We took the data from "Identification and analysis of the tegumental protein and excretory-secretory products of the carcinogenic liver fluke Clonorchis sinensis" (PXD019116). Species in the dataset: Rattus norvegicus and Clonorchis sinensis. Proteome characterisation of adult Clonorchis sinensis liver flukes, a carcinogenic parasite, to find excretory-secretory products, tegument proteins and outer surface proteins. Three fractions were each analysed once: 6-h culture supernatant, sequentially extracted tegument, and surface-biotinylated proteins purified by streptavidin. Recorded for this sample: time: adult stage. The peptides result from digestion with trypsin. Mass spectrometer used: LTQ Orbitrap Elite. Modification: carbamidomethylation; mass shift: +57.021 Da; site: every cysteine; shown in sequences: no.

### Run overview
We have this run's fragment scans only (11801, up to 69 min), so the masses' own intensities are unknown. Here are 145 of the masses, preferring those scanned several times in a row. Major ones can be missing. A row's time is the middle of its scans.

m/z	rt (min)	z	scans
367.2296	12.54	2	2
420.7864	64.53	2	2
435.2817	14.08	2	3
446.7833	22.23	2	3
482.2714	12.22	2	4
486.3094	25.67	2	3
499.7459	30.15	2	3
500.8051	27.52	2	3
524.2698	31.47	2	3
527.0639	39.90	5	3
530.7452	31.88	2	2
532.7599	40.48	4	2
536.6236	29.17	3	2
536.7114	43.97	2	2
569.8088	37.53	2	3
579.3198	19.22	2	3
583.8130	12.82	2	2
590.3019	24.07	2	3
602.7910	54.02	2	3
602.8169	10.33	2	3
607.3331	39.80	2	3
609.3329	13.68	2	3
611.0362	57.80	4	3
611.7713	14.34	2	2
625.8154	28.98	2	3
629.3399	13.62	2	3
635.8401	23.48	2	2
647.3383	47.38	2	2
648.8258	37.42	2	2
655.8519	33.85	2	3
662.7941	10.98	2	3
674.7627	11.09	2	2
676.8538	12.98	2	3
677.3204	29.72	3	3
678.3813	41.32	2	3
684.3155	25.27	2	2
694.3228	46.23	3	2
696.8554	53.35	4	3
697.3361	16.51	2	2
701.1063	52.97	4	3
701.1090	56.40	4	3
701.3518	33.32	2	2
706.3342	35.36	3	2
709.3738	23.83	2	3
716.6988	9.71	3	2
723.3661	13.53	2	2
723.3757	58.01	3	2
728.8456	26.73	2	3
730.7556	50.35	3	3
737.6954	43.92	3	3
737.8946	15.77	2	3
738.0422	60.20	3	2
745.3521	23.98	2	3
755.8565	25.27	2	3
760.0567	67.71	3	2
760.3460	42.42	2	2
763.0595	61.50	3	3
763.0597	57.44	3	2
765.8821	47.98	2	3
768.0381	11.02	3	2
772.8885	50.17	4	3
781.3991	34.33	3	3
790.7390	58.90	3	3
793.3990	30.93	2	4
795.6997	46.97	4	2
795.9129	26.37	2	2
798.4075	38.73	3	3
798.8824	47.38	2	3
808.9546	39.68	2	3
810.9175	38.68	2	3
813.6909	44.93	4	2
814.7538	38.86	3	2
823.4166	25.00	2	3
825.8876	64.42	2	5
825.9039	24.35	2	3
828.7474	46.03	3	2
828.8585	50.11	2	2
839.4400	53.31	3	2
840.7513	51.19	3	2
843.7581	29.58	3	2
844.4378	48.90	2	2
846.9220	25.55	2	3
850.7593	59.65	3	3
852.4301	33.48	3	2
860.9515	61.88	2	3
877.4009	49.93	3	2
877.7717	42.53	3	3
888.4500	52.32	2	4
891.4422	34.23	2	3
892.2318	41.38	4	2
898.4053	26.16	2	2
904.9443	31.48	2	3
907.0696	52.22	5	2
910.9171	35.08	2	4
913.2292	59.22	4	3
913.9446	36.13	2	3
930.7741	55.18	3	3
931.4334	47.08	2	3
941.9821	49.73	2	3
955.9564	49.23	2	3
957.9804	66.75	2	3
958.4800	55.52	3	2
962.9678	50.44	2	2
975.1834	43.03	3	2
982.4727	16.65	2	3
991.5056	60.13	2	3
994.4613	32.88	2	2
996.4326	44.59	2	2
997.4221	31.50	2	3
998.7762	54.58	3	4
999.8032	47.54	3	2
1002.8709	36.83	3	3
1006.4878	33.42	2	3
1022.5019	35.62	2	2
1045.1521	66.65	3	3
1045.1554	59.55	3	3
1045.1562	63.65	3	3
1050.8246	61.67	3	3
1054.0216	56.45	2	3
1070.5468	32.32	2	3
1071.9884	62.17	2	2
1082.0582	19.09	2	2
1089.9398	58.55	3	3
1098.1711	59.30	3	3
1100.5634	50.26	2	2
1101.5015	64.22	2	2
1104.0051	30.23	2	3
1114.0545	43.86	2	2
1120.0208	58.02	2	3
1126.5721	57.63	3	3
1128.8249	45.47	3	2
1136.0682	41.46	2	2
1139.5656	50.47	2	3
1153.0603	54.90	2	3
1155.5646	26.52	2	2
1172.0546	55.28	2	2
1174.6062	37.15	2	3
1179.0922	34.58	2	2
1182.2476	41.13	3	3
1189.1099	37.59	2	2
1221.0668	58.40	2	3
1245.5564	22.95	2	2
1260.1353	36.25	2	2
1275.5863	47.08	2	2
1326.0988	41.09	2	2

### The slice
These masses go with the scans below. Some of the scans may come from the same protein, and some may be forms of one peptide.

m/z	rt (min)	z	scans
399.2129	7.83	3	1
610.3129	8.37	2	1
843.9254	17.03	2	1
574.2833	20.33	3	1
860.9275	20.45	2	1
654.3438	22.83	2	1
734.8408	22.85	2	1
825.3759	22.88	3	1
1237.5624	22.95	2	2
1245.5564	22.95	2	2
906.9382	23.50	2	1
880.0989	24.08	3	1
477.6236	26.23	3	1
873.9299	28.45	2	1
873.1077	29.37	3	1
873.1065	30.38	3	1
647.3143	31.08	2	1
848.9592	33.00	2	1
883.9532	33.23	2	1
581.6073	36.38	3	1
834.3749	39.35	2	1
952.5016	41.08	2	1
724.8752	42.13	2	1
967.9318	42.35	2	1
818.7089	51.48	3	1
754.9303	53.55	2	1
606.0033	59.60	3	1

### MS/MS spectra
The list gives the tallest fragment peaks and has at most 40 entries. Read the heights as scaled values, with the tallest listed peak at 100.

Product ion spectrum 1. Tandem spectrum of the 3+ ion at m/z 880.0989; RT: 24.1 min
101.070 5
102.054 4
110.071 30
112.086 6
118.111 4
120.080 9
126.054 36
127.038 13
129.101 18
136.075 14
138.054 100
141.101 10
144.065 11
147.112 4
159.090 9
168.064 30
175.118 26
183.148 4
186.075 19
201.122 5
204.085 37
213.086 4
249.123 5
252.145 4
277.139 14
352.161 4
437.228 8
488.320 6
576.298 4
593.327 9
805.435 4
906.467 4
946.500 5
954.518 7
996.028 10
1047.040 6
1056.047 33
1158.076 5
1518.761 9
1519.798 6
Assigned peaks:
| m/z | ion |
|---|---|
| 102.054 | E immonium |
| 110.071 | H immonium |
| 112.086 | R-NH3 immonium |
| 138.054 | oxonium HexNAc fragment |
| 144.065 | oxonium HexNAc fragment |
| 159.090 | W immonium |
| 168.064 | oxonium HexNAc-2H2O |
| 175.118 | y1 |
| 186.075 | oxonium HexNAc-H2O |
| 201.122 | int. TV |
| 204.085 | oxonium HexNAc |
| 437.228 | b3 |
| 488.320 | y4 |
| 576.298 | b4-NH3 |
| 593.327 | b4 |
| 805.435 | y7 |
| 954.518 | Y0++ |
| 1056.047 | Y1++ |
Matches:
* LWHRPWIN(+730.26)STEITVR, good
Protein: Cystatin domain-containing protein (CSKR_110863, A0A8T1MS64)

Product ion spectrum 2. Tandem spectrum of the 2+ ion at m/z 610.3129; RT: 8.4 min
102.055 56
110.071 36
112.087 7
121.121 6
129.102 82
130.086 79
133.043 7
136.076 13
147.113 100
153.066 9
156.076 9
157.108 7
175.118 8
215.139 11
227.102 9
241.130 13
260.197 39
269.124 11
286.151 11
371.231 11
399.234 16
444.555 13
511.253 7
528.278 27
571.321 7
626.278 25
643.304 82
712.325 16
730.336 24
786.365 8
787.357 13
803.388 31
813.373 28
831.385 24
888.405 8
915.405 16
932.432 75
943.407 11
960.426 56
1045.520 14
Assigned peaks:
| m/z | ion |
|---|---|
| 102.055 | E immonium |
| 129.102 | y1-H2O |
| 130.086 | y1-NH3 |
| 147.113 | y1 |
| 260.197 | y2 |
| 371.231 | b3 |
| 813.373 | b7-H2O |
| 831.385 | b7 |
| 932.432 | a8 |
| 943.407 | b8-NH3 |
| 960.426 | b8 |
Matches:
* KLEEEMAELK, fair
Protein: Tenascin-N (Tnn, D3ZK14, Rattus norvegicus), if the peptide is right

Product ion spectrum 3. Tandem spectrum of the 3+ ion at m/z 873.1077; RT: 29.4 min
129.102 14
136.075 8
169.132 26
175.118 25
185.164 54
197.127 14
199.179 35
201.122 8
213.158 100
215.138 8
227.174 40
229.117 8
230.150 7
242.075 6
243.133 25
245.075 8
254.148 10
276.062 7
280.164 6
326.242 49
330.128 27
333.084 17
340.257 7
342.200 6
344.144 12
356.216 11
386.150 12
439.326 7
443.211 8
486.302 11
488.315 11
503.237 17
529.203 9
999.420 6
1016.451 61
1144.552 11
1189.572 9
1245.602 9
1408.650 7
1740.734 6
Assigned peaks:
| m/z | ion |
|---|---|
| 136.075 | Y immonium |
| 169.132 | int. PV-CO |
| 175.118 | y1 |
| 185.164 | a2 |
| 197.127 | int. PV |
| 199.179 | int. LI-CO |
| 213.158 | b2 |
| 215.138 | int. LE-CO |
| 227.174 | int. LI |
| 230.150 | int. TK |
| 243.133 | int. LE |
| 254.148 | int. PVG |
| 276.062 | int. CD |
| 326.242 | b3 |
| 333.084 | int. GCD |
| 340.257 | int. LIL |
| 356.216 | int. ILE |
| 439.326 | b4 |
| 503.237 | y4 |
| 529.203 | int. PVGCD |
| 999.420 | y9-NH3 |
| 1016.451 | y9 |
| 1144.552 | y10 |
| 1245.602 | y11 |
| 1408.650 | y12 |
| 1740.734 | y15 |
Matches:
* LVLILEPVGCDYTKPNSNTPACR, good
Protein: Cystatin domain-containing protein (CSKR_110863, A0A8T1MS64)

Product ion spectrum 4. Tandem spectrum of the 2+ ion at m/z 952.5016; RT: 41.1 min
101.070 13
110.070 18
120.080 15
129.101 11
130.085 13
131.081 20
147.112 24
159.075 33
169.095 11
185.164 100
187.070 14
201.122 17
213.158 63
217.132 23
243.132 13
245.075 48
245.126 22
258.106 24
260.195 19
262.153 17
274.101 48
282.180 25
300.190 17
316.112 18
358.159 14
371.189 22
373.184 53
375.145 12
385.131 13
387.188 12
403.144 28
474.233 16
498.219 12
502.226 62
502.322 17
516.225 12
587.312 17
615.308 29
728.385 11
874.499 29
Assigned peaks:
| m/z | ion |
|---|---|
| 101.070 | Q immonium |
| 120.080 | F immonium |
| 129.101 | y1-H2O |
| 130.085 | y1-NH3 |
| 147.112 | y1 |
| 185.164 | a2 |
| 213.158 | b2 |
| 260.195 | y2 |
| 274.101 | int. SAD |
| 282.180 | b3-H2O |
| 300.190 | b3 |
| 316.112 | int. ADE |
| 358.159 | int. DEI |
| 371.189 | int. QEL |
| 373.184 | int. PFQ |
| 387.188 | int. LSAD |
| 403.144 | int. SADE |
| 474.233 | int. TPFQ |
| 502.226 | int. PFQE |
| 502.322 | y4 |
| 615.308 | int. PFQEL |
| 728.385 | b7 |
| 874.499 | y7 |
Matches:
* VLSADEINSTPFQELLK, firm
Protein: Cystatin domain-containing protein (CSKR_110863, A0A8T1MS64)

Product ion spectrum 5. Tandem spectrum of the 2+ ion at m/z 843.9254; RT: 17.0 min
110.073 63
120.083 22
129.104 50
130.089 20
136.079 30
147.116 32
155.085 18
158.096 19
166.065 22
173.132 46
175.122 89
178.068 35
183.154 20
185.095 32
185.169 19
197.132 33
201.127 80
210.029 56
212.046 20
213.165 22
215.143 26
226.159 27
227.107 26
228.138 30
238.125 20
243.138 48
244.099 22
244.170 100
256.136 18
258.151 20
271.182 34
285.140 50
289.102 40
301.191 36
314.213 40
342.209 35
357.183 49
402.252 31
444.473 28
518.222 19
Assigned peaks: -
Matches: no confident match

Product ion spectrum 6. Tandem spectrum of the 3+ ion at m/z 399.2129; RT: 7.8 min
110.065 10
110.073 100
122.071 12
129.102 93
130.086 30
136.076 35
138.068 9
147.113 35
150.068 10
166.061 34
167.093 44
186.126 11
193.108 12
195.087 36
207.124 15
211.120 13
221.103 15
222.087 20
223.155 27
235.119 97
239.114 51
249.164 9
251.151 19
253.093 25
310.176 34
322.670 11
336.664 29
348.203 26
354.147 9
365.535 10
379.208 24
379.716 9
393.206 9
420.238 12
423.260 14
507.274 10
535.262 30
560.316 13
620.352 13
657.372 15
Assigned peaks:
| m/z | ion |
|---|---|
| 110.073 | H immonium |
| 129.102 | y1-H2O |
| 130.086 | y1-NH3 |
| 136.076 | Y immonium |
| 147.113 | y1 |
| 211.120 | a2 |
| 221.103 | b2-H2O |
| 239.114 | b2 |
| 310.176 | y2 |
| 348.203 | int. PHI |
| 393.206 | prec-H2O+++ |
| 420.238 | int. GKPH |
| 423.260 | y3 |
| 560.316 | y4 |
| 657.372 | y5 |
Matches:
* THDGKPHIYK, firm
Protein: Cystatin domain-containing protein (CSKR_110863, A0A8T1MS64)

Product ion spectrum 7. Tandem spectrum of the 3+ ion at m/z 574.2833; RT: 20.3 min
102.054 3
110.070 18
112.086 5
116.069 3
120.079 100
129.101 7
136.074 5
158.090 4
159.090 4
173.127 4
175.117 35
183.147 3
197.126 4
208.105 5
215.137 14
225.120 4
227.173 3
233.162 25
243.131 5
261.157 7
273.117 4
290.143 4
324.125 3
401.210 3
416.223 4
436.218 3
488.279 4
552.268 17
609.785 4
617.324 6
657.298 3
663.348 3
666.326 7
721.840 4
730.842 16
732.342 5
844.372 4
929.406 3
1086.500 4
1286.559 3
Assigned peaks:
| m/z | ion |
|---|---|
| 102.054 | E immonium |
| 112.086 | R-NH3 immonium |
| 120.079 | F immonium |
| 158.090 | y1-NH3 |
| 175.117 | y1 |
| 215.137 | int. LE-CO |
| 225.120 | int. LE-H2O |
| 233.162 | a2 |
| 243.131 | int. LE |
| 261.157 | b2 |
| 273.117 | y2-NH3 |
| 290.143 | y2 |
| 436.218 | y7-NH3++ |
| 488.279 | y4 |
| 552.268 | y9++ |
| 609.785 | y10++ |
| 617.324 | y5 |
| 666.326 | y11++ |
| 721.840 | y12-H2O++ |
| 730.842 | y12++ |
| 732.342 | y6 |
| 1086.500 | b9-H2O |
Matches:
* FLELDTNRDEVVDR, good
Protein: Tegumental calcium-binding EF-hand protein (B2KYF7)

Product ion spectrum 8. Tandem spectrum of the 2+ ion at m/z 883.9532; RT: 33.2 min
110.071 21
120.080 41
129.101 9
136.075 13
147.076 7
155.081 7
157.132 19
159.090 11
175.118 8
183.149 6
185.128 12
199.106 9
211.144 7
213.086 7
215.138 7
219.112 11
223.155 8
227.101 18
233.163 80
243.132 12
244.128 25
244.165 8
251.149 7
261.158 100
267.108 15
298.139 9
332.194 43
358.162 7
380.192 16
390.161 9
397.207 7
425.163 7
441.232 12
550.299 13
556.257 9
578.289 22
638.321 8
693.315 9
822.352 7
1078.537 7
Assigned peaks:
| m/z | ion |
|---|---|
| 110.071 | H immonium |
| 120.080 | F immonium |
| 147.076 | y1 |
| 155.081 | int. GP |
| 157.132 | int. AI-CO |
| 185.128 | int. AI |
| 199.106 | int. PT |
| 213.086 | int. DP |
| 215.138 | int. TI |
| 219.112 | int. FA |
| 223.155 | int. HI-CO |
| 227.101 | y2-NH3 |
| 233.163 | a2 |
| 243.132 | int. IE |
| 244.128 | y2 |
| 251.149 | int. HI |
| 261.158 | b2 |
| 267.108 | int. EH |
| 332.194 | b3 |
| 380.192 | int. IEH |
| 441.232 | int. PTIE |
| 578.289 | int. PTIEH |
| 638.321 | y6 |
| 1078.537 | y10 |
Matches:
* LFAIEDPTIEHISGPQ, fair
Protein: Cystatin domain-containing protein (CSKR_110863, A0A8T1MS64), if the peptide is right

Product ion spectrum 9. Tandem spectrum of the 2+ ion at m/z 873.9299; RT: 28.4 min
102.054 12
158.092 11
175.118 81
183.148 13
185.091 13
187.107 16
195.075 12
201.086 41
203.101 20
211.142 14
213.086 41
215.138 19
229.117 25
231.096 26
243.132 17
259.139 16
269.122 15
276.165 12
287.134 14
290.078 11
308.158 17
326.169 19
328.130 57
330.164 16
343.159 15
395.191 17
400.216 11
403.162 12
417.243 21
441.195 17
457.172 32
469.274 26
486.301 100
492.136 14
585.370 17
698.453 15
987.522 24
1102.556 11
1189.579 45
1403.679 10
Assigned peaks:
| m/z | ion |
|---|---|
| 102.054 | a1 |
| 158.092 | y1-NH3 |
| 175.118 | y1 |
| 183.148 | int. PI-CO |
| 187.107 | int. VS |
| 203.101 | a2 |
| 211.142 | int. PI |
| 213.086 | b2-H2O |
| 215.138 | int. TL |
| 229.117 | int. LD |
| 231.096 | b2 |
| 243.132 | int. EL |
| 259.139 | y2-NH3 |
| 276.165 | y2 |
| 290.078 | int. CE |
| 326.169 | b3-H2O |
| 330.164 | int. TLD |
| 403.162 | int. CEL |
| 441.195 | b4-H2O |
| 469.274 | y4-NH3 |
| 486.301 | y4 |
| 492.136 | int. SDCE |
| 585.370 | y5 |
| 698.453 | y6 |
| 987.522 | y8 |
| 1102.556 | y9 |
| 1189.579 | y10 |
| 1403.679 | y12 |
Matches:
* ETLDVSDCELVPITR, firm
Protein: Cystatin domain-containing protein (CSKR_110863, A0A8T1MS64)

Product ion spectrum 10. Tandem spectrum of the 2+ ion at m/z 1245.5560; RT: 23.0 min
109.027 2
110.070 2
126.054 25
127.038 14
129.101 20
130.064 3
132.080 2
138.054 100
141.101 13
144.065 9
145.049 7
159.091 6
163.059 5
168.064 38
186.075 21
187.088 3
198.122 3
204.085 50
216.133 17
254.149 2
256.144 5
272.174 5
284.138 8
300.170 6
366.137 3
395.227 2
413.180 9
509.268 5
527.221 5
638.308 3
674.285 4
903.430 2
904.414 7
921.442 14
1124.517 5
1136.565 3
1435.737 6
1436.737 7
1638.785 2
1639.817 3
Assigned peaks: -
Matches: no confident match

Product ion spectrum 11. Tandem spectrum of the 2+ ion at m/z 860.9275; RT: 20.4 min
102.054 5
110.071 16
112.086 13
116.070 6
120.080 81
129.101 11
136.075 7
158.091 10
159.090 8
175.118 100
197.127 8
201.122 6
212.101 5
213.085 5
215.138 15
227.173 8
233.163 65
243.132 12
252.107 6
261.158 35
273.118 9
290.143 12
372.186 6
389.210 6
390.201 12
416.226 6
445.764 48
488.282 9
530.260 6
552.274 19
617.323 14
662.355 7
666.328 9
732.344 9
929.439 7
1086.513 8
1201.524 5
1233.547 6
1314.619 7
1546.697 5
Same neutral mass as scan 7, in a different charge state and at about the same time. Recurring here: scan 7's b2, y1, y2, y4, y5, y6, y9++ and y11++.
Assigned peaks:
| m/z | ion |
|---|---|
| 102.054 | E immonium |
| 112.086 | R-NH3 immonium |
| 120.080 | F immonium |
| 158.091 | y1-NH3 |
| 175.118 | y1 |
| 215.138 | int. LE-CO |
| 233.163 | a2 |
| 243.132 | int. LE |
| 261.158 | b2 |
| 273.118 | y2-NH3 |
| 290.143 | y2 |
| 372.186 | b3-H2O |
| 389.210 | y3 |
| 390.201 | b3 |
| 488.282 | y4 |
| 552.274 | y9++ |
| 617.323 | y5 |
| 666.328 | y11++ |
| 732.344 | y6 |
| 1086.513 | b9-H2O |
| 1201.524 | y10-NH3 |
| 1314.619 | b11-H2O |
Matches:
* FLELDTNRDEVVDR, firm
Protein: Tegumental calcium-binding EF-hand protein (B2KYF7)

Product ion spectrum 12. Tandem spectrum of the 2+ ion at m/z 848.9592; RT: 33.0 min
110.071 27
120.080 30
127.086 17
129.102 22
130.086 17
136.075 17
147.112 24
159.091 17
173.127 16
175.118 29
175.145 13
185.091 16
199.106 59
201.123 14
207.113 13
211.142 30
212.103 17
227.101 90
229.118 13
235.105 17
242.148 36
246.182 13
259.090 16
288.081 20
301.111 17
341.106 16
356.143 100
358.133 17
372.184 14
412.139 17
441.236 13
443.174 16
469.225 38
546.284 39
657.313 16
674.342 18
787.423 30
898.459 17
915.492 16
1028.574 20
Assigned peaks:
| m/z | ion |
|---|---|
| 129.102 | y1-H2O |
| 130.086 | y1-NH3 |
| 147.112 | y1 |
| 173.127 | a2 |
| 201.123 | b2 |
| 246.182 | y2 |
| 301.111 | int. GGDA |
| 356.143 | int. PEE |
| 358.133 | int. QGGD |
| 443.174 | int. SPEE |
| 469.225 | int. PEEL |
| 546.284 | y6 |
| 657.313 | y7-NH3 |
| 674.342 | y7 |
| 787.423 | y8 |
| 898.459 | y9-NH3 |
| 915.492 | y9 |
| 1028.574 | y10 |
Matches:
* LSPEELLQLQGGDAVK, firm
Protein: Cystatin domain-containing protein (CSKR_110863, A0A8T1MS64)

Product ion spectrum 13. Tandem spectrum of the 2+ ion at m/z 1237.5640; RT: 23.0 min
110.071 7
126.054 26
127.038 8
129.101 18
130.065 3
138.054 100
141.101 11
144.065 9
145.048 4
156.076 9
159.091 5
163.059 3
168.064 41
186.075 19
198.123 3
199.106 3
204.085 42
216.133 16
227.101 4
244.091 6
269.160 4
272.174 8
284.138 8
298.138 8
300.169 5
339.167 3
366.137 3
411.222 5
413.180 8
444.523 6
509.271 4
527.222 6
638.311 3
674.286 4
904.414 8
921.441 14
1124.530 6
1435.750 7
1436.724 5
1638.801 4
Assigned peaks:
| m/z | ion |
|---|---|
| 129.101 | y1-H2O |
| 138.054 | oxonium HexNAc fragment |
| 144.065 | oxonium HexNAc fragment |
| 159.091 | W immonium |
| 168.064 | oxonium HexNAc-2H2O |
| 186.075 | oxonium HexNAc-H2O |
| 198.123 | int. SK-H2O |
| 204.085 | oxonium HexNAc |
| 216.133 | int. SK |
| 244.091 | int. EN |
| 272.174 | a2 |
| 284.138 | int. PW |
| 300.169 | b2 |
| 366.137 | oxonium HexHexNAc |
| 413.180 | int. PWE |
| 509.271 | y4 |
| 527.222 | int. PWEN |
| 638.311 | y5 |
| 904.414 | y7-NH3 |
| 921.441 | y7 |
| 1435.750 | Y0 |
| 1638.801 | Y1 |
Matches:
* LWSKPWENFTK, glycosylated (about 1038 Da of glycan, composition uncertain), good
Protein: Cystatin domain-containing protein (CSKR_110863, A0A8T1MS64)

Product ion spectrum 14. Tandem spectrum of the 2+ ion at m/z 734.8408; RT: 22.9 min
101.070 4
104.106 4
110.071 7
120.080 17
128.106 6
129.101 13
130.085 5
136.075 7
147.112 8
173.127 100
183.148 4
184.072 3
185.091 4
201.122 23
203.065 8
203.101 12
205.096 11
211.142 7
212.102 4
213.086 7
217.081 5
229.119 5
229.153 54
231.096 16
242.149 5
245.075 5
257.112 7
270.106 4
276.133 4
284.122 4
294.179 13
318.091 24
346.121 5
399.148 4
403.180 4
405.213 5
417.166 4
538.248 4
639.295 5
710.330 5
Assigned peaks:
| m/z | ion |
|---|---|
| 101.070 | Q immonium |
| 120.080 | F immonium |
| 129.101 | y1-H2O |
| 130.085 | y1-NH3 |
| 147.112 | y1 |
| 173.127 | a2 |
| 201.122 | b2 |
| 203.065 | int. SD |
| 217.081 | int. TD |
| 229.119 | int. DI |
| 242.149 | int. IQ |
| 245.075 | int. DE |
| 294.179 | y2 |
| 318.091 | int. SDD |
| 346.121 | int. TDE |
| 403.180 | b4 |
| 405.213 | y3-H2O |
| 538.248 | y4 |
| 639.295 | y5 |
| 710.330 | y6 |
Matches:
* SISDDIQATDEFK, firm
Protein: Cystatin domain-containing protein (CSKR_110863, A0A8T1MS64)

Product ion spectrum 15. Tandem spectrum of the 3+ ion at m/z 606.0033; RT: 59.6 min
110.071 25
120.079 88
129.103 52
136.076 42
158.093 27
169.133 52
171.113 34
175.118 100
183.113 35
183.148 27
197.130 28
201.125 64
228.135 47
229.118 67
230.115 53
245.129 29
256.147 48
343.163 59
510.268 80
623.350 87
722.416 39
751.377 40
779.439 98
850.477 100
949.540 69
Assigned peaks:
| m/z | ion |
|---|---|
| 120.079 | F immonium |
| 158.093 | y1-NH3 |
| 169.133 | int. PV-CO |
| 171.113 | int. VA |
| 175.118 | y1 |
| 197.130 | int. PV |
| 201.125 | a2 |
| 228.135 | int. QV |
| 229.118 | b2 |
| 230.115 | int. TQ |
| 343.163 | b3 |
| 510.268 | y4 |
| 623.350 | y5 |
| 722.416 | y6 |
| 779.439 | y7 |
| 850.477 | y8 |
| 949.540 | y9 |
Matches:
* VENPVTQVVAGVLTSFR, firm
Protein: Cystatin domain-containing protein (CSKR_110863, A0A8T1MS64)

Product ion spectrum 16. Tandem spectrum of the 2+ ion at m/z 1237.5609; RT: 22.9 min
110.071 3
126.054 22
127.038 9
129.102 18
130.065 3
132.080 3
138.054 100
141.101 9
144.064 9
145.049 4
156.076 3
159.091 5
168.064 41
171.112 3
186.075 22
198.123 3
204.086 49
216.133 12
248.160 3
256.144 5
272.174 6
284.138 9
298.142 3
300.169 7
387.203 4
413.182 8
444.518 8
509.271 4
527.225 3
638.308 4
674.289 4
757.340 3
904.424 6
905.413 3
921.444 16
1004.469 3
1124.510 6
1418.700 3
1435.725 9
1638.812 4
Assigned peaks:
| m/z | ion |
|---|---|
| 129.102 | y1-H2O |
| 138.054 | oxonium HexNAc fragment |
| 144.064 | oxonium HexNAc fragment |
| 159.091 | W immonium |
| 168.064 | oxonium HexNAc-2H2O |
| 186.075 | oxonium HexNAc-H2O |
| 198.123 | int. SK-H2O |
| 204.086 | oxonium HexNAc |
| 216.133 | int. SK |
| 248.160 | y2 |
| 256.144 | int. PW-CO |
| 272.174 | a2 |
| 284.138 | int. PW |
| 300.169 | b2 |
| 387.203 | b3 |
| 413.182 | int. PWE |
| 509.271 | y4 |
| 527.225 | int. PWEN |
| 638.308 | y5 |
| 674.289 | int. PWENF |
| 904.424 | y7-NH3 |
| 921.444 | y7 |
| 1435.725 | Y0 |
| 1638.812 | Y1 |
Matches:
* LWSKPWENFTK plus an N-glycan near 1038 Da; its composition is open, good
Protein: Cystatin domain-containing protein (CSKR_110863, A0A8T1MS64)

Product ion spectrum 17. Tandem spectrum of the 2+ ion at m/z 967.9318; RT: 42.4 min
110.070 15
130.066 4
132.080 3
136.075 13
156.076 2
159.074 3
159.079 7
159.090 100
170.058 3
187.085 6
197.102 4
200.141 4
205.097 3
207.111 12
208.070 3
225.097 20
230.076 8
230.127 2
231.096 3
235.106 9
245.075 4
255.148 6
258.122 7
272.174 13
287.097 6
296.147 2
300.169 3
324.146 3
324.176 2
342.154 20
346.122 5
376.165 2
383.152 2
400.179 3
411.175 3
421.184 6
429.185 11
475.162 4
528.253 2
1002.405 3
Assigned peaks:
| m/z | ion |
|---|---|
| 110.070 | H immonium |
| 136.075 | Y immonium |
| 159.090 | W immonium |
| 187.085 | y1-H2O |
| 197.102 | int. SH-CO |
| 205.097 | y1 |
| 207.111 | a2 |
| 225.097 | int. SH |
| 230.076 | int. ND |
| 230.127 | int. AW-CO |
| 231.096 | int. TE |
| 235.106 | b2 |
| 245.075 | int. ED |
| 258.122 | int. AW |
| 272.174 | int. WL-CO |
| 287.097 | int. NDG |
| 300.169 | int. WL |
| 324.146 | y2-H2O |
| 342.154 | y2 |
| 346.122 | int. TED |
| 400.179 | int. LNDG |
| 411.175 | y3-H2O |
| 421.184 | b3 |
| 429.185 | y3 |
| 475.162 | int. TEDE |
| 528.253 | y4 |
| 1002.405 | y8 |
Matches:
* YAWLNDGITEDEVSHW, good
Protein: Tegumental calcium-binding EF-hand protein (B2KYF7)

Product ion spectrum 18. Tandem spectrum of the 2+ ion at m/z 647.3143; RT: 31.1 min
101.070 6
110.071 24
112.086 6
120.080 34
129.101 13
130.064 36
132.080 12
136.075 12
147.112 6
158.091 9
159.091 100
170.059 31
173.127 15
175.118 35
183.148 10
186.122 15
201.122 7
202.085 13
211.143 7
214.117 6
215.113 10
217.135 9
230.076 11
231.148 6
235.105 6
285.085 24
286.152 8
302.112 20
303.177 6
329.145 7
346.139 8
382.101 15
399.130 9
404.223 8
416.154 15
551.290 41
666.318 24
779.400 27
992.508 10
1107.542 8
Assigned peaks:
| m/z | ion |
|---|---|
| 112.086 | R-NH3 immonium |
| 120.080 | F immonium |
| 158.091 | y1-NH3 |
| 159.091 | W immonium |
| 175.118 | y1 |
| 186.122 | int. NV-CO |
| 214.117 | int. NV |
| 215.113 | y2-NH3 |
| 230.076 | int. DN |
| 286.152 | y3-NH3 |
| 302.112 | b2 |
| 303.177 | y3 |
| 329.145 | int. DNV |
| 399.130 | b3-NH3 |
| 404.223 | y4 |
| 416.154 | b3 |
| 551.290 | y5 |
| 666.318 | y6 |
| 779.400 | y7 |
| 992.508 | y9 |
| 1107.542 | y10 |
Matches:
* WDNVIDFTAGR, firm
Protein: Cystatin domain-containing protein (CSKR_110863, A0A8T1MS64)

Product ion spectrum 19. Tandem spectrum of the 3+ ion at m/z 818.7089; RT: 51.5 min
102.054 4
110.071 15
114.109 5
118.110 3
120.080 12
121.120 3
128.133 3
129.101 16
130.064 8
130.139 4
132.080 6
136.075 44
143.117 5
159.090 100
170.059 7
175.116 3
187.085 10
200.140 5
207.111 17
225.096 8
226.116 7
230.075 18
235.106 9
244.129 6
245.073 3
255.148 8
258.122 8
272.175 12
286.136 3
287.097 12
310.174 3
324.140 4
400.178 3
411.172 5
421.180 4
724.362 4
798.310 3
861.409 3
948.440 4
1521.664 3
Relative to scan 17, the neutral mass is about 519.26 Da heavier. The peaks in common include that scan's b2 and b3. Moved by the same mass: that scan's y1 to 724.362 (y5 here), y2 to 861.409 (y6 here), y3 to 948.440 (y7 here), y8 to 1521.664 (y12 here).
Assigned peaks:
| m/z | ion |
|---|---|
| 102.054 | E immonium |
| 110.071 | H immonium |
| 136.075 | Y immonium |
| 159.090 | W immonium |
| 207.111 | a2 |
| 225.096 | int. SH |
| 230.075 | int. ND |
| 235.106 | b2 |
| 245.073 | int. ED |
| 258.122 | int. AW |
| 286.136 | int. DGI |
| 310.174 | y2 |
| 324.140 | int. HW |
| 400.178 | int. LNDG |
| 411.172 | int. SHW |
| 421.180 | b3 |
| 724.362 | y5 |
| 861.409 | y6 |
| 948.440 | y7 |
| 1521.664 | y12 |
Matches:
* YAWLNDGITEDEVSHWLDKY, good
Protein: Tegumental calcium-binding EF-hand protein (B2KYF7)

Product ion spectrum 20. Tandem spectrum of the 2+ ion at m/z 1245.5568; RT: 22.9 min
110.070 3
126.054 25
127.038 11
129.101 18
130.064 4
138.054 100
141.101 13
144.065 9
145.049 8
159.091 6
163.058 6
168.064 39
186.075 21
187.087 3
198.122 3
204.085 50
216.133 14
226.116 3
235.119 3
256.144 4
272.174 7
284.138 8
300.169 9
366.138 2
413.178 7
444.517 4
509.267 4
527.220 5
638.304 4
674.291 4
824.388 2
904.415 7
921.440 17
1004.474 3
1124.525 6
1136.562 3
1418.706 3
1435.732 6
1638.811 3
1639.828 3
Assigned peaks:
| m/z | ion |
|---|---|
| 129.101 | y1-H2O |
| 138.054 | oxonium HexNAc fragment |
| 144.065 | oxonium HexNAc fragment |
| 159.091 | W immonium |
| 168.064 | oxonium HexNAc-2H2O |
| 186.075 | oxonium HexNAc-H2O |
| 198.122 | int. SK-H2O |
| 204.085 | oxonium HexNAc |
| 216.133 | int. SK |
| 256.144 | int. PW-CO |
| 272.174 | a2 |
| 284.138 | int. PW |
| 300.169 | b2 |
| 366.138 | oxonium HexHexNAc |
| 413.178 | int. PWE |
| 509.267 | y4 |
| 527.220 | int. PWEN |
| 638.304 | y5 |
| 674.291 | int. PWENF |
| 824.388 | y6 |
| 904.415 | y7-NH3 |
| 921.440 | y7 |
| 1136.562 | y9 |
| 1435.732 | Y0 |
| 1638.811 | Y1 |
| 1639.828 | Y1 isotope |
Matches:
* LWSKPWEN(+1054.37)FTK, good
Protein: Cystatin domain-containing protein (CSKR_110863, A0A8T1MS64)

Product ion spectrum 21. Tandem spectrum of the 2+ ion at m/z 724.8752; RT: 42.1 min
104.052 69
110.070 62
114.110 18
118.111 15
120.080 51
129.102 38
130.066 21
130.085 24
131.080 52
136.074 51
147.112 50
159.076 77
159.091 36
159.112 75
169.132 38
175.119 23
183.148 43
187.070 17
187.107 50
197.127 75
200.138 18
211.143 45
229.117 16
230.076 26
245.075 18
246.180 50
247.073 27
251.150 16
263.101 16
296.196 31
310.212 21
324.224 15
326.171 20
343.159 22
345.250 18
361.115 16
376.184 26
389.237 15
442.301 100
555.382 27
Assigned peaks:
| m/z | ion |
|---|---|
| 104.052 | M immonium |
| 120.080 | F immonium |
| 129.102 | y1-H2O |
| 130.085 | y1-NH3 |
| 131.080 | a2 |
| 147.112 | y1 |
| 159.076 | b2 |
| 246.180 | y2 |
| 296.196 | int. PVV |
| 310.212 | int. LPV |
| 326.171 | int. DLP |
| 343.159 | int. DNL |
| 345.250 | y3 |
| 361.115 | int. MDN |
| 376.184 | int. LFD |
| 442.301 | y4 |
| 555.382 | y5 |
Matches:
* SAMDNLFDLPVVK, firm
Protein: Alcohol dehydrogenase [NADP+] A (CLF_104458, G7YBQ5)

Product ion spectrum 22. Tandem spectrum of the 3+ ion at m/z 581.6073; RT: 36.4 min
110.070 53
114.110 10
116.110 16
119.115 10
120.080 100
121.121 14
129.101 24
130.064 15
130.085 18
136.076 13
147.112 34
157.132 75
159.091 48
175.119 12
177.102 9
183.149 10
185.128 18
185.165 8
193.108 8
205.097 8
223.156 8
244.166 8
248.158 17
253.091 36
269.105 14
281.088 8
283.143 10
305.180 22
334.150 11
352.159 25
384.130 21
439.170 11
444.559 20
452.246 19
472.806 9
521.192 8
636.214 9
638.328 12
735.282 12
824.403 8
Assigned peaks:
| m/z | ion |
|---|---|
| 110.070 | H immonium |
| 120.080 | F immonium |
| 129.101 | y1-H2O |
| 130.085 | y1-NH3 |
| 147.112 | y1 |
| 157.132 | a2 |
| 159.091 | W immonium |
| 177.102 | int. FG-CO |
| 185.128 | b2 |
| 205.097 | int. FG |
| 248.158 | y2 |
| 253.091 | int. DH |
| 269.105 | int. HM |
| 305.180 | y3 |
| 334.150 | int. WF |
| 352.159 | int. VDH |
| 384.130 | int. DHM |
| 439.170 | int. HDW |
| 452.246 | y4 |
| 521.192 | int. DHMH |
| 638.328 | y5 |
| 824.403 | y6 |
Matches:
* AIVDHMHDWWFGTK, firm
Protein: Malate dehydrogenase, cytoplasmic (CSKR_111940, Q5DM86)

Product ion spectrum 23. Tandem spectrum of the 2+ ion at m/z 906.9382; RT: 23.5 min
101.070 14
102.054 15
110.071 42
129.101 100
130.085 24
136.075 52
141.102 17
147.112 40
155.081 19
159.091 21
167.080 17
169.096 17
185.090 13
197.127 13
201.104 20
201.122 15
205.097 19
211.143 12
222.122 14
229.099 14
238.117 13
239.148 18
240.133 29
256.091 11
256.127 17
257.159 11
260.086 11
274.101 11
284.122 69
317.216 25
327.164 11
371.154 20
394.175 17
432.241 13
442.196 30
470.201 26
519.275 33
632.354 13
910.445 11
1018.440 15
Assigned peaks:
| m/z | ion |
|---|---|
| 101.070 | Q immonium |
| 102.054 | E immonium |
| 129.101 | y1-H2O |
| 130.085 | y1-NH3 |
| 136.075 | Y immonium |
| 147.112 | y1 |
| 239.148 | b2-H2O |
| 240.133 | b2-NH3 |
| 256.091 | int. EGS-H2O |
| 257.159 | b2 |
| 260.086 | int. SDG |
| 274.101 | int. EGS |
| 317.216 | y3 |
| 432.241 | y4 |
| 519.275 | y5 |
| 632.354 | y6 |
| 910.445 | y8 |
| 1018.440 | b9 |
Matches:
* KQMEGSEIDYLSDGLK, firm
Protein: Cystatin domain-containing protein (CSKR_110863, A0A8T1MS64)

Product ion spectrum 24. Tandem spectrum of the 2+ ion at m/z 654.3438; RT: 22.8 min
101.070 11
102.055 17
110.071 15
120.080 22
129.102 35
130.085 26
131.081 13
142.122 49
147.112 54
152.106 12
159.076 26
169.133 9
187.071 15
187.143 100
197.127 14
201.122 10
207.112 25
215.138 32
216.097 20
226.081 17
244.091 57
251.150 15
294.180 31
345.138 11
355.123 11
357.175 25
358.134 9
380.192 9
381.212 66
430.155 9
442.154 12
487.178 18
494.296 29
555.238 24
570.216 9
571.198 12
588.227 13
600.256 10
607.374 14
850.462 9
Assigned peaks:
| m/z | ion |
|---|---|
| 102.055 | E immonium |
| 120.080 | F immonium |
| 129.102 | y1-H2O |
| 130.085 | y1-NH3 |
| 131.081 | int. TG-CO |
| 147.112 | y1 |
| 159.076 | int. TG |
| 187.071 | int. GE |
| 187.143 | a2 |
| 197.127 | b2-H2O |
| 201.122 | int. IS |
| 215.138 | b2 |
| 216.097 | int. TGG |
| 226.081 | int. EN-H2O |
| 244.091 | int. EN |
| 294.180 | y2 |
| 345.138 | int. TGGE |
| 357.175 | int. NEL |
| 358.134 | int. GGEN |
| 381.212 | y3 |
| 430.155 | int. GENE |
| 494.296 | y4 |
| 555.238 | b6-NH3 |
| 607.374 | y5 |
| 850.462 | y7 |
Matches:
* ITGGENELISFK, firm
Protein: Cystatin domain-containing protein (CSKR_110863, A0A8T1MS64)

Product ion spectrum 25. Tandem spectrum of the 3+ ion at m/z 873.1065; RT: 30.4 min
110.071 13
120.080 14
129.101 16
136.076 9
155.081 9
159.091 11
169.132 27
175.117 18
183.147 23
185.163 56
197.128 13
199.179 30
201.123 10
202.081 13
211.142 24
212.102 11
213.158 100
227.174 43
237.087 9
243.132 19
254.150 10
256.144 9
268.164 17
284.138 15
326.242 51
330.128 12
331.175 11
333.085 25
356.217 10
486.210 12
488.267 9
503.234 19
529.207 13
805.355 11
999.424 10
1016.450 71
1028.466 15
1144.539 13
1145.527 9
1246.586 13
Same precursor as scan 3. Recurring here: that scan's b2, b3, y1, y4, y9 and y10.
Assigned peaks:
| m/z | ion |
|---|---|
| 136.076 | Y immonium |
| 169.132 | int. PV-CO |
| 175.117 | y1 |
| 185.163 | a2 |
| 197.128 | int. PV |
| 199.179 | int. LI-CO |
| 202.081 | int. NS |
| 212.102 | int. PN |
| 213.158 | b2 |
| 227.174 | int. LI |
| 243.132 | int. LE |
| 254.150 | int. PVG |
| 326.242 | b3 |
| 333.085 | int. GCD |
| 356.217 | int. ILE |
| 486.210 | y4-NH3 |
| 503.234 | y4 |
| 529.207 | int. PVGCD |
| 805.355 | y7 |
| 999.424 | y9-NH3 |
| 1016.450 | y9 |
| 1144.539 | y10 |
Matches:
* LVLILEPVGCDYTKPNSNTPACR, good
Protein: Cystatin domain-containing protein (CSKR_110863, A0A8T1MS64)

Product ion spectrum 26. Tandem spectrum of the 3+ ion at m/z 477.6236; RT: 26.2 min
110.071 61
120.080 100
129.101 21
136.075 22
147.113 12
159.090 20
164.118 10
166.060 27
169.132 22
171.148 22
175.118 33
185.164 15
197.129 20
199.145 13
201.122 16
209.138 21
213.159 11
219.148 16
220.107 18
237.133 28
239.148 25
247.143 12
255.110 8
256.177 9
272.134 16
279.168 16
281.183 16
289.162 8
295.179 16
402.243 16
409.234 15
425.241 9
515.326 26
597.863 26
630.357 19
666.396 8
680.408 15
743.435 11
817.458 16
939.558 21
Assigned peaks:
| m/z | ion |
|---|---|
| 110.071 | H immonium |
| 175.118 | y1 |
| 209.138 | a2 |
| 237.133 | b2 |
| 272.134 | y2-NH3 |
| 289.162 | y2 |
| 295.179 | b5++ |
| 402.243 | y3 |
| 515.326 | y4 |
| 597.863 | y10++ |
| 630.357 | y5 |
| 666.396 | y11++ |
| 743.435 | y6 |
| 939.558 | y8 |
Matches:
* VHVRPVLDLINR, firm
Protein: Prosaposin (CSKR_111381, A0A8T1M5U0)

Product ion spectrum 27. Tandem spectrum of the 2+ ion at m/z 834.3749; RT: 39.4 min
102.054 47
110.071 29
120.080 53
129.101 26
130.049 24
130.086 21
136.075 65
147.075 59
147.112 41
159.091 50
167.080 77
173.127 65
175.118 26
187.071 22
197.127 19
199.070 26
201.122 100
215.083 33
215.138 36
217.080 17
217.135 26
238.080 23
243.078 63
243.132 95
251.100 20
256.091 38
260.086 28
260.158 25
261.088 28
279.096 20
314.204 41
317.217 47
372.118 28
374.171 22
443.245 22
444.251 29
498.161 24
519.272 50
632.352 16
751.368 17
Relative to scan 23, this peptide measures about 145.13 Da lighter. Shared peaks include scan 23's y1, y3, y5 and y6.
Assigned peaks:
| m/z | ion |
|---|---|
| 102.054 | E immonium |
| 129.101 | y1-H2O |
| 130.086 | y1-NH3 |
| 136.075 | Y immonium |
| 147.112 | y1 |
| 215.083 | a2 |
| 243.078 | b2 |
| 260.086 | int. SDG |
| 317.217 | y3 |
| 372.118 | b3 |
| 498.161 | b5-H2O |
| 519.272 | y5 |
| 632.352 | y6 |
Matches:
* (-17.03)-QMEGSEIDYLSDGLK, good
Protein: Cystatin domain-containing protein (CSKR_110863, A0A8T1MS64)

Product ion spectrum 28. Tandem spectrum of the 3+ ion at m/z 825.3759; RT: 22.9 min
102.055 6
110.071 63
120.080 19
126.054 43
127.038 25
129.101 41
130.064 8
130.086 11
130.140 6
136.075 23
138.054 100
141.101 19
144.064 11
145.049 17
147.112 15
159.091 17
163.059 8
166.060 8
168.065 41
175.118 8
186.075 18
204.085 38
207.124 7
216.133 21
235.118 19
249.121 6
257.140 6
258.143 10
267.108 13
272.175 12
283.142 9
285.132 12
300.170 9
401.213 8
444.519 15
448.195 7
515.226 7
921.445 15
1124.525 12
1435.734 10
Assigned peaks: -
Matches: unknown

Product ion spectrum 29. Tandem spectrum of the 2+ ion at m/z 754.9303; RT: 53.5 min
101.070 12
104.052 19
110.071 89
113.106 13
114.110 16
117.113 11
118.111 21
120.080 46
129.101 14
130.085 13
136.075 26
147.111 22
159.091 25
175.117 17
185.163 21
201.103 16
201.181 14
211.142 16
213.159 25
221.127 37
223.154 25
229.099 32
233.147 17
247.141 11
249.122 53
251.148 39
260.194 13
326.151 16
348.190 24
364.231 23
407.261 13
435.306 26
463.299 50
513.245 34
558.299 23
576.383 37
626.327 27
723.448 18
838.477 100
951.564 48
Assigned peaks:
| m/z | ion |
|---|---|
| 104.052 | M immonium |
| 110.071 | H immonium |
| 120.080 | F immonium |
| 185.163 | a2 |
| 201.103 | int. PM-CO |
| 211.142 | int. IP |
| 213.159 | b2 |
| 223.154 | int. LH-CO |
| 229.099 | int. PM |
| 233.147 | y2 |
| 251.148 | int. LH |
| 326.151 | int. PPM |
| 364.231 | int. ILH |
| 435.306 | a4 |
| 463.299 | b4 |
| 513.245 | int. HLFD |
| 558.299 | y5 |
| 576.383 | b5 |
| 723.448 | b6 |
| 838.477 | b7 |
| 951.564 | b8 |
Matches:
* VILHLFDIPPMLT, firm
Protein: Malate dehydrogenase, cytoplasmic (CSKR_111940, Q5DM86)

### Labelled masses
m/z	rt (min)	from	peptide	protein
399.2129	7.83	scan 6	THDGKPHIYK	Cystatin domain-containing protein (A0A8T1MS64)
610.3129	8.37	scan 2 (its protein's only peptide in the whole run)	KLEEEMAELK (uncertain)	Tnn, if the peptide is right (rests on one peptide)
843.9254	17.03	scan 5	unknown	-
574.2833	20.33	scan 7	FLELDTNRDEVVDR	Tegumental calcium-binding EF-hand protein (B2KYF7)
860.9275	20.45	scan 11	FLELDTNRDEVVDR	Tegumental calcium-binding EF-hand protein (B2KYF7)
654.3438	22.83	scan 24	ITGGENELISFK	Cystatin domain-containing protein (A0A8T1MS64)
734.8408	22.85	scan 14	SISDDIQATDEFK	Cystatin domain-containing protein (A0A8T1MS64)
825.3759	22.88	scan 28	unknown	-
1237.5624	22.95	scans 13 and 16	LWSKPWENFTK with an N-glycan of about 1038 Da, composition not settled	Cystatin domain-containing protein (A0A8T1MS64)
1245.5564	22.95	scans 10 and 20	LWSKPWEN(+1054.37)FTK	Cystatin domain-containing protein (A0A8T1MS64)
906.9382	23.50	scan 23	KQMEGSEIDYLSDGLK	Cystatin domain-containing protein (A0A8T1MS64)
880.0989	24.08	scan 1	LWHRPWIN(+730.26)STEITVR	Cystatin domain-containing protein (A0A8T1MS64)
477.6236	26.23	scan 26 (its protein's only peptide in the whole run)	VHVRPVLDLINR	Prosaposin (A0A8T1M5U0) (rests on one peptide)
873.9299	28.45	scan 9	ETLDVSDCELVPITR	Cystatin domain-containing protein (A0A8T1MS64)
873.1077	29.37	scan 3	LVLILEPVGCDYTKPNSNTPACR	Cystatin domain-containing protein (A0A8T1MS64)
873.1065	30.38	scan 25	LVLILEPVGCDYTKPNSNTPACR	Cystatin domain-containing protein (A0A8T1MS64)
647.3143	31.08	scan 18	WDNVIDFTAGR	Cystatin domain-containing protein (A0A8T1MS64)
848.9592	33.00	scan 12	LSPEELLQLQGGDAVK	Cystatin domain-containing protein (A0A8T1MS64)
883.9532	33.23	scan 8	LFAIEDPTIEHISGPQ (uncertain)	Cystatin domain-containing protein (A0A8T1MS64), if the peptide is right
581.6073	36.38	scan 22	AIVDHMHDWWFGTK	Malate dehydrogenase, cytoplasmic (Q5DM86)
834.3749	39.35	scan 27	(-17.03)-QMEGSEIDYLSDGLK	Cystatin domain-containing protein (A0A8T1MS64)
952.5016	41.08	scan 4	VLSADEINSTPFQELLK	Cystatin domain-containing protein (A0A8T1MS64)
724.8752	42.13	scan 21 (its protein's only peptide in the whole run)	SAMDNLFDLPVVK	Alcohol dehydrogenase [NADP+] A (G7YBQ5) (rests on one peptide)
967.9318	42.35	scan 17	YAWLNDGITEDEVSHW	Tegumental calcium-binding EF-hand protein (B2KYF7)
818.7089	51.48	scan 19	YAWLNDGITEDEVSHWLDKY	Tegumental calcium-binding EF-hand protein (B2KYF7)
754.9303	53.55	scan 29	VILHLFDIPPMLT	Malate dehydrogenase, cytoplasmic (Q5DM86)
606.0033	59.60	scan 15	VENPVTQVVAGVLTSFR	Cystatin domain-containing protein (A0A8T1MS64)

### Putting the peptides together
- Scans 1, 3, 4, 6, 9, 12, 13, 14, 15, 16, 18, 20, 23, 24, 25 and 27: 13 peptides of Cystatin domain-containing protein (CSKR_110863, A0A8T1MS64). These scans cover residues 232-246, 286-295, 421-437, 633-648, 659-686, 774-790, 830-840, 859-871, 923-933, 1084-1098 and 1392-1414 of its 1437 residues. Scan 8 may belong here too.
- Scans 7, 11, 17 and 19: 3 peptides of Tegumental calcium-binding EF-hand protein (B2KYF7). These scans cover residues 23-36 and 41-60 of its 202 residues.
- Scans 22 and 29: 2 peptides of Malate dehydrogenase, cytoplasmic (CSKR_111940, Q5DM86). These scans cover residues 36-48 and 249-262 of its 329 residues.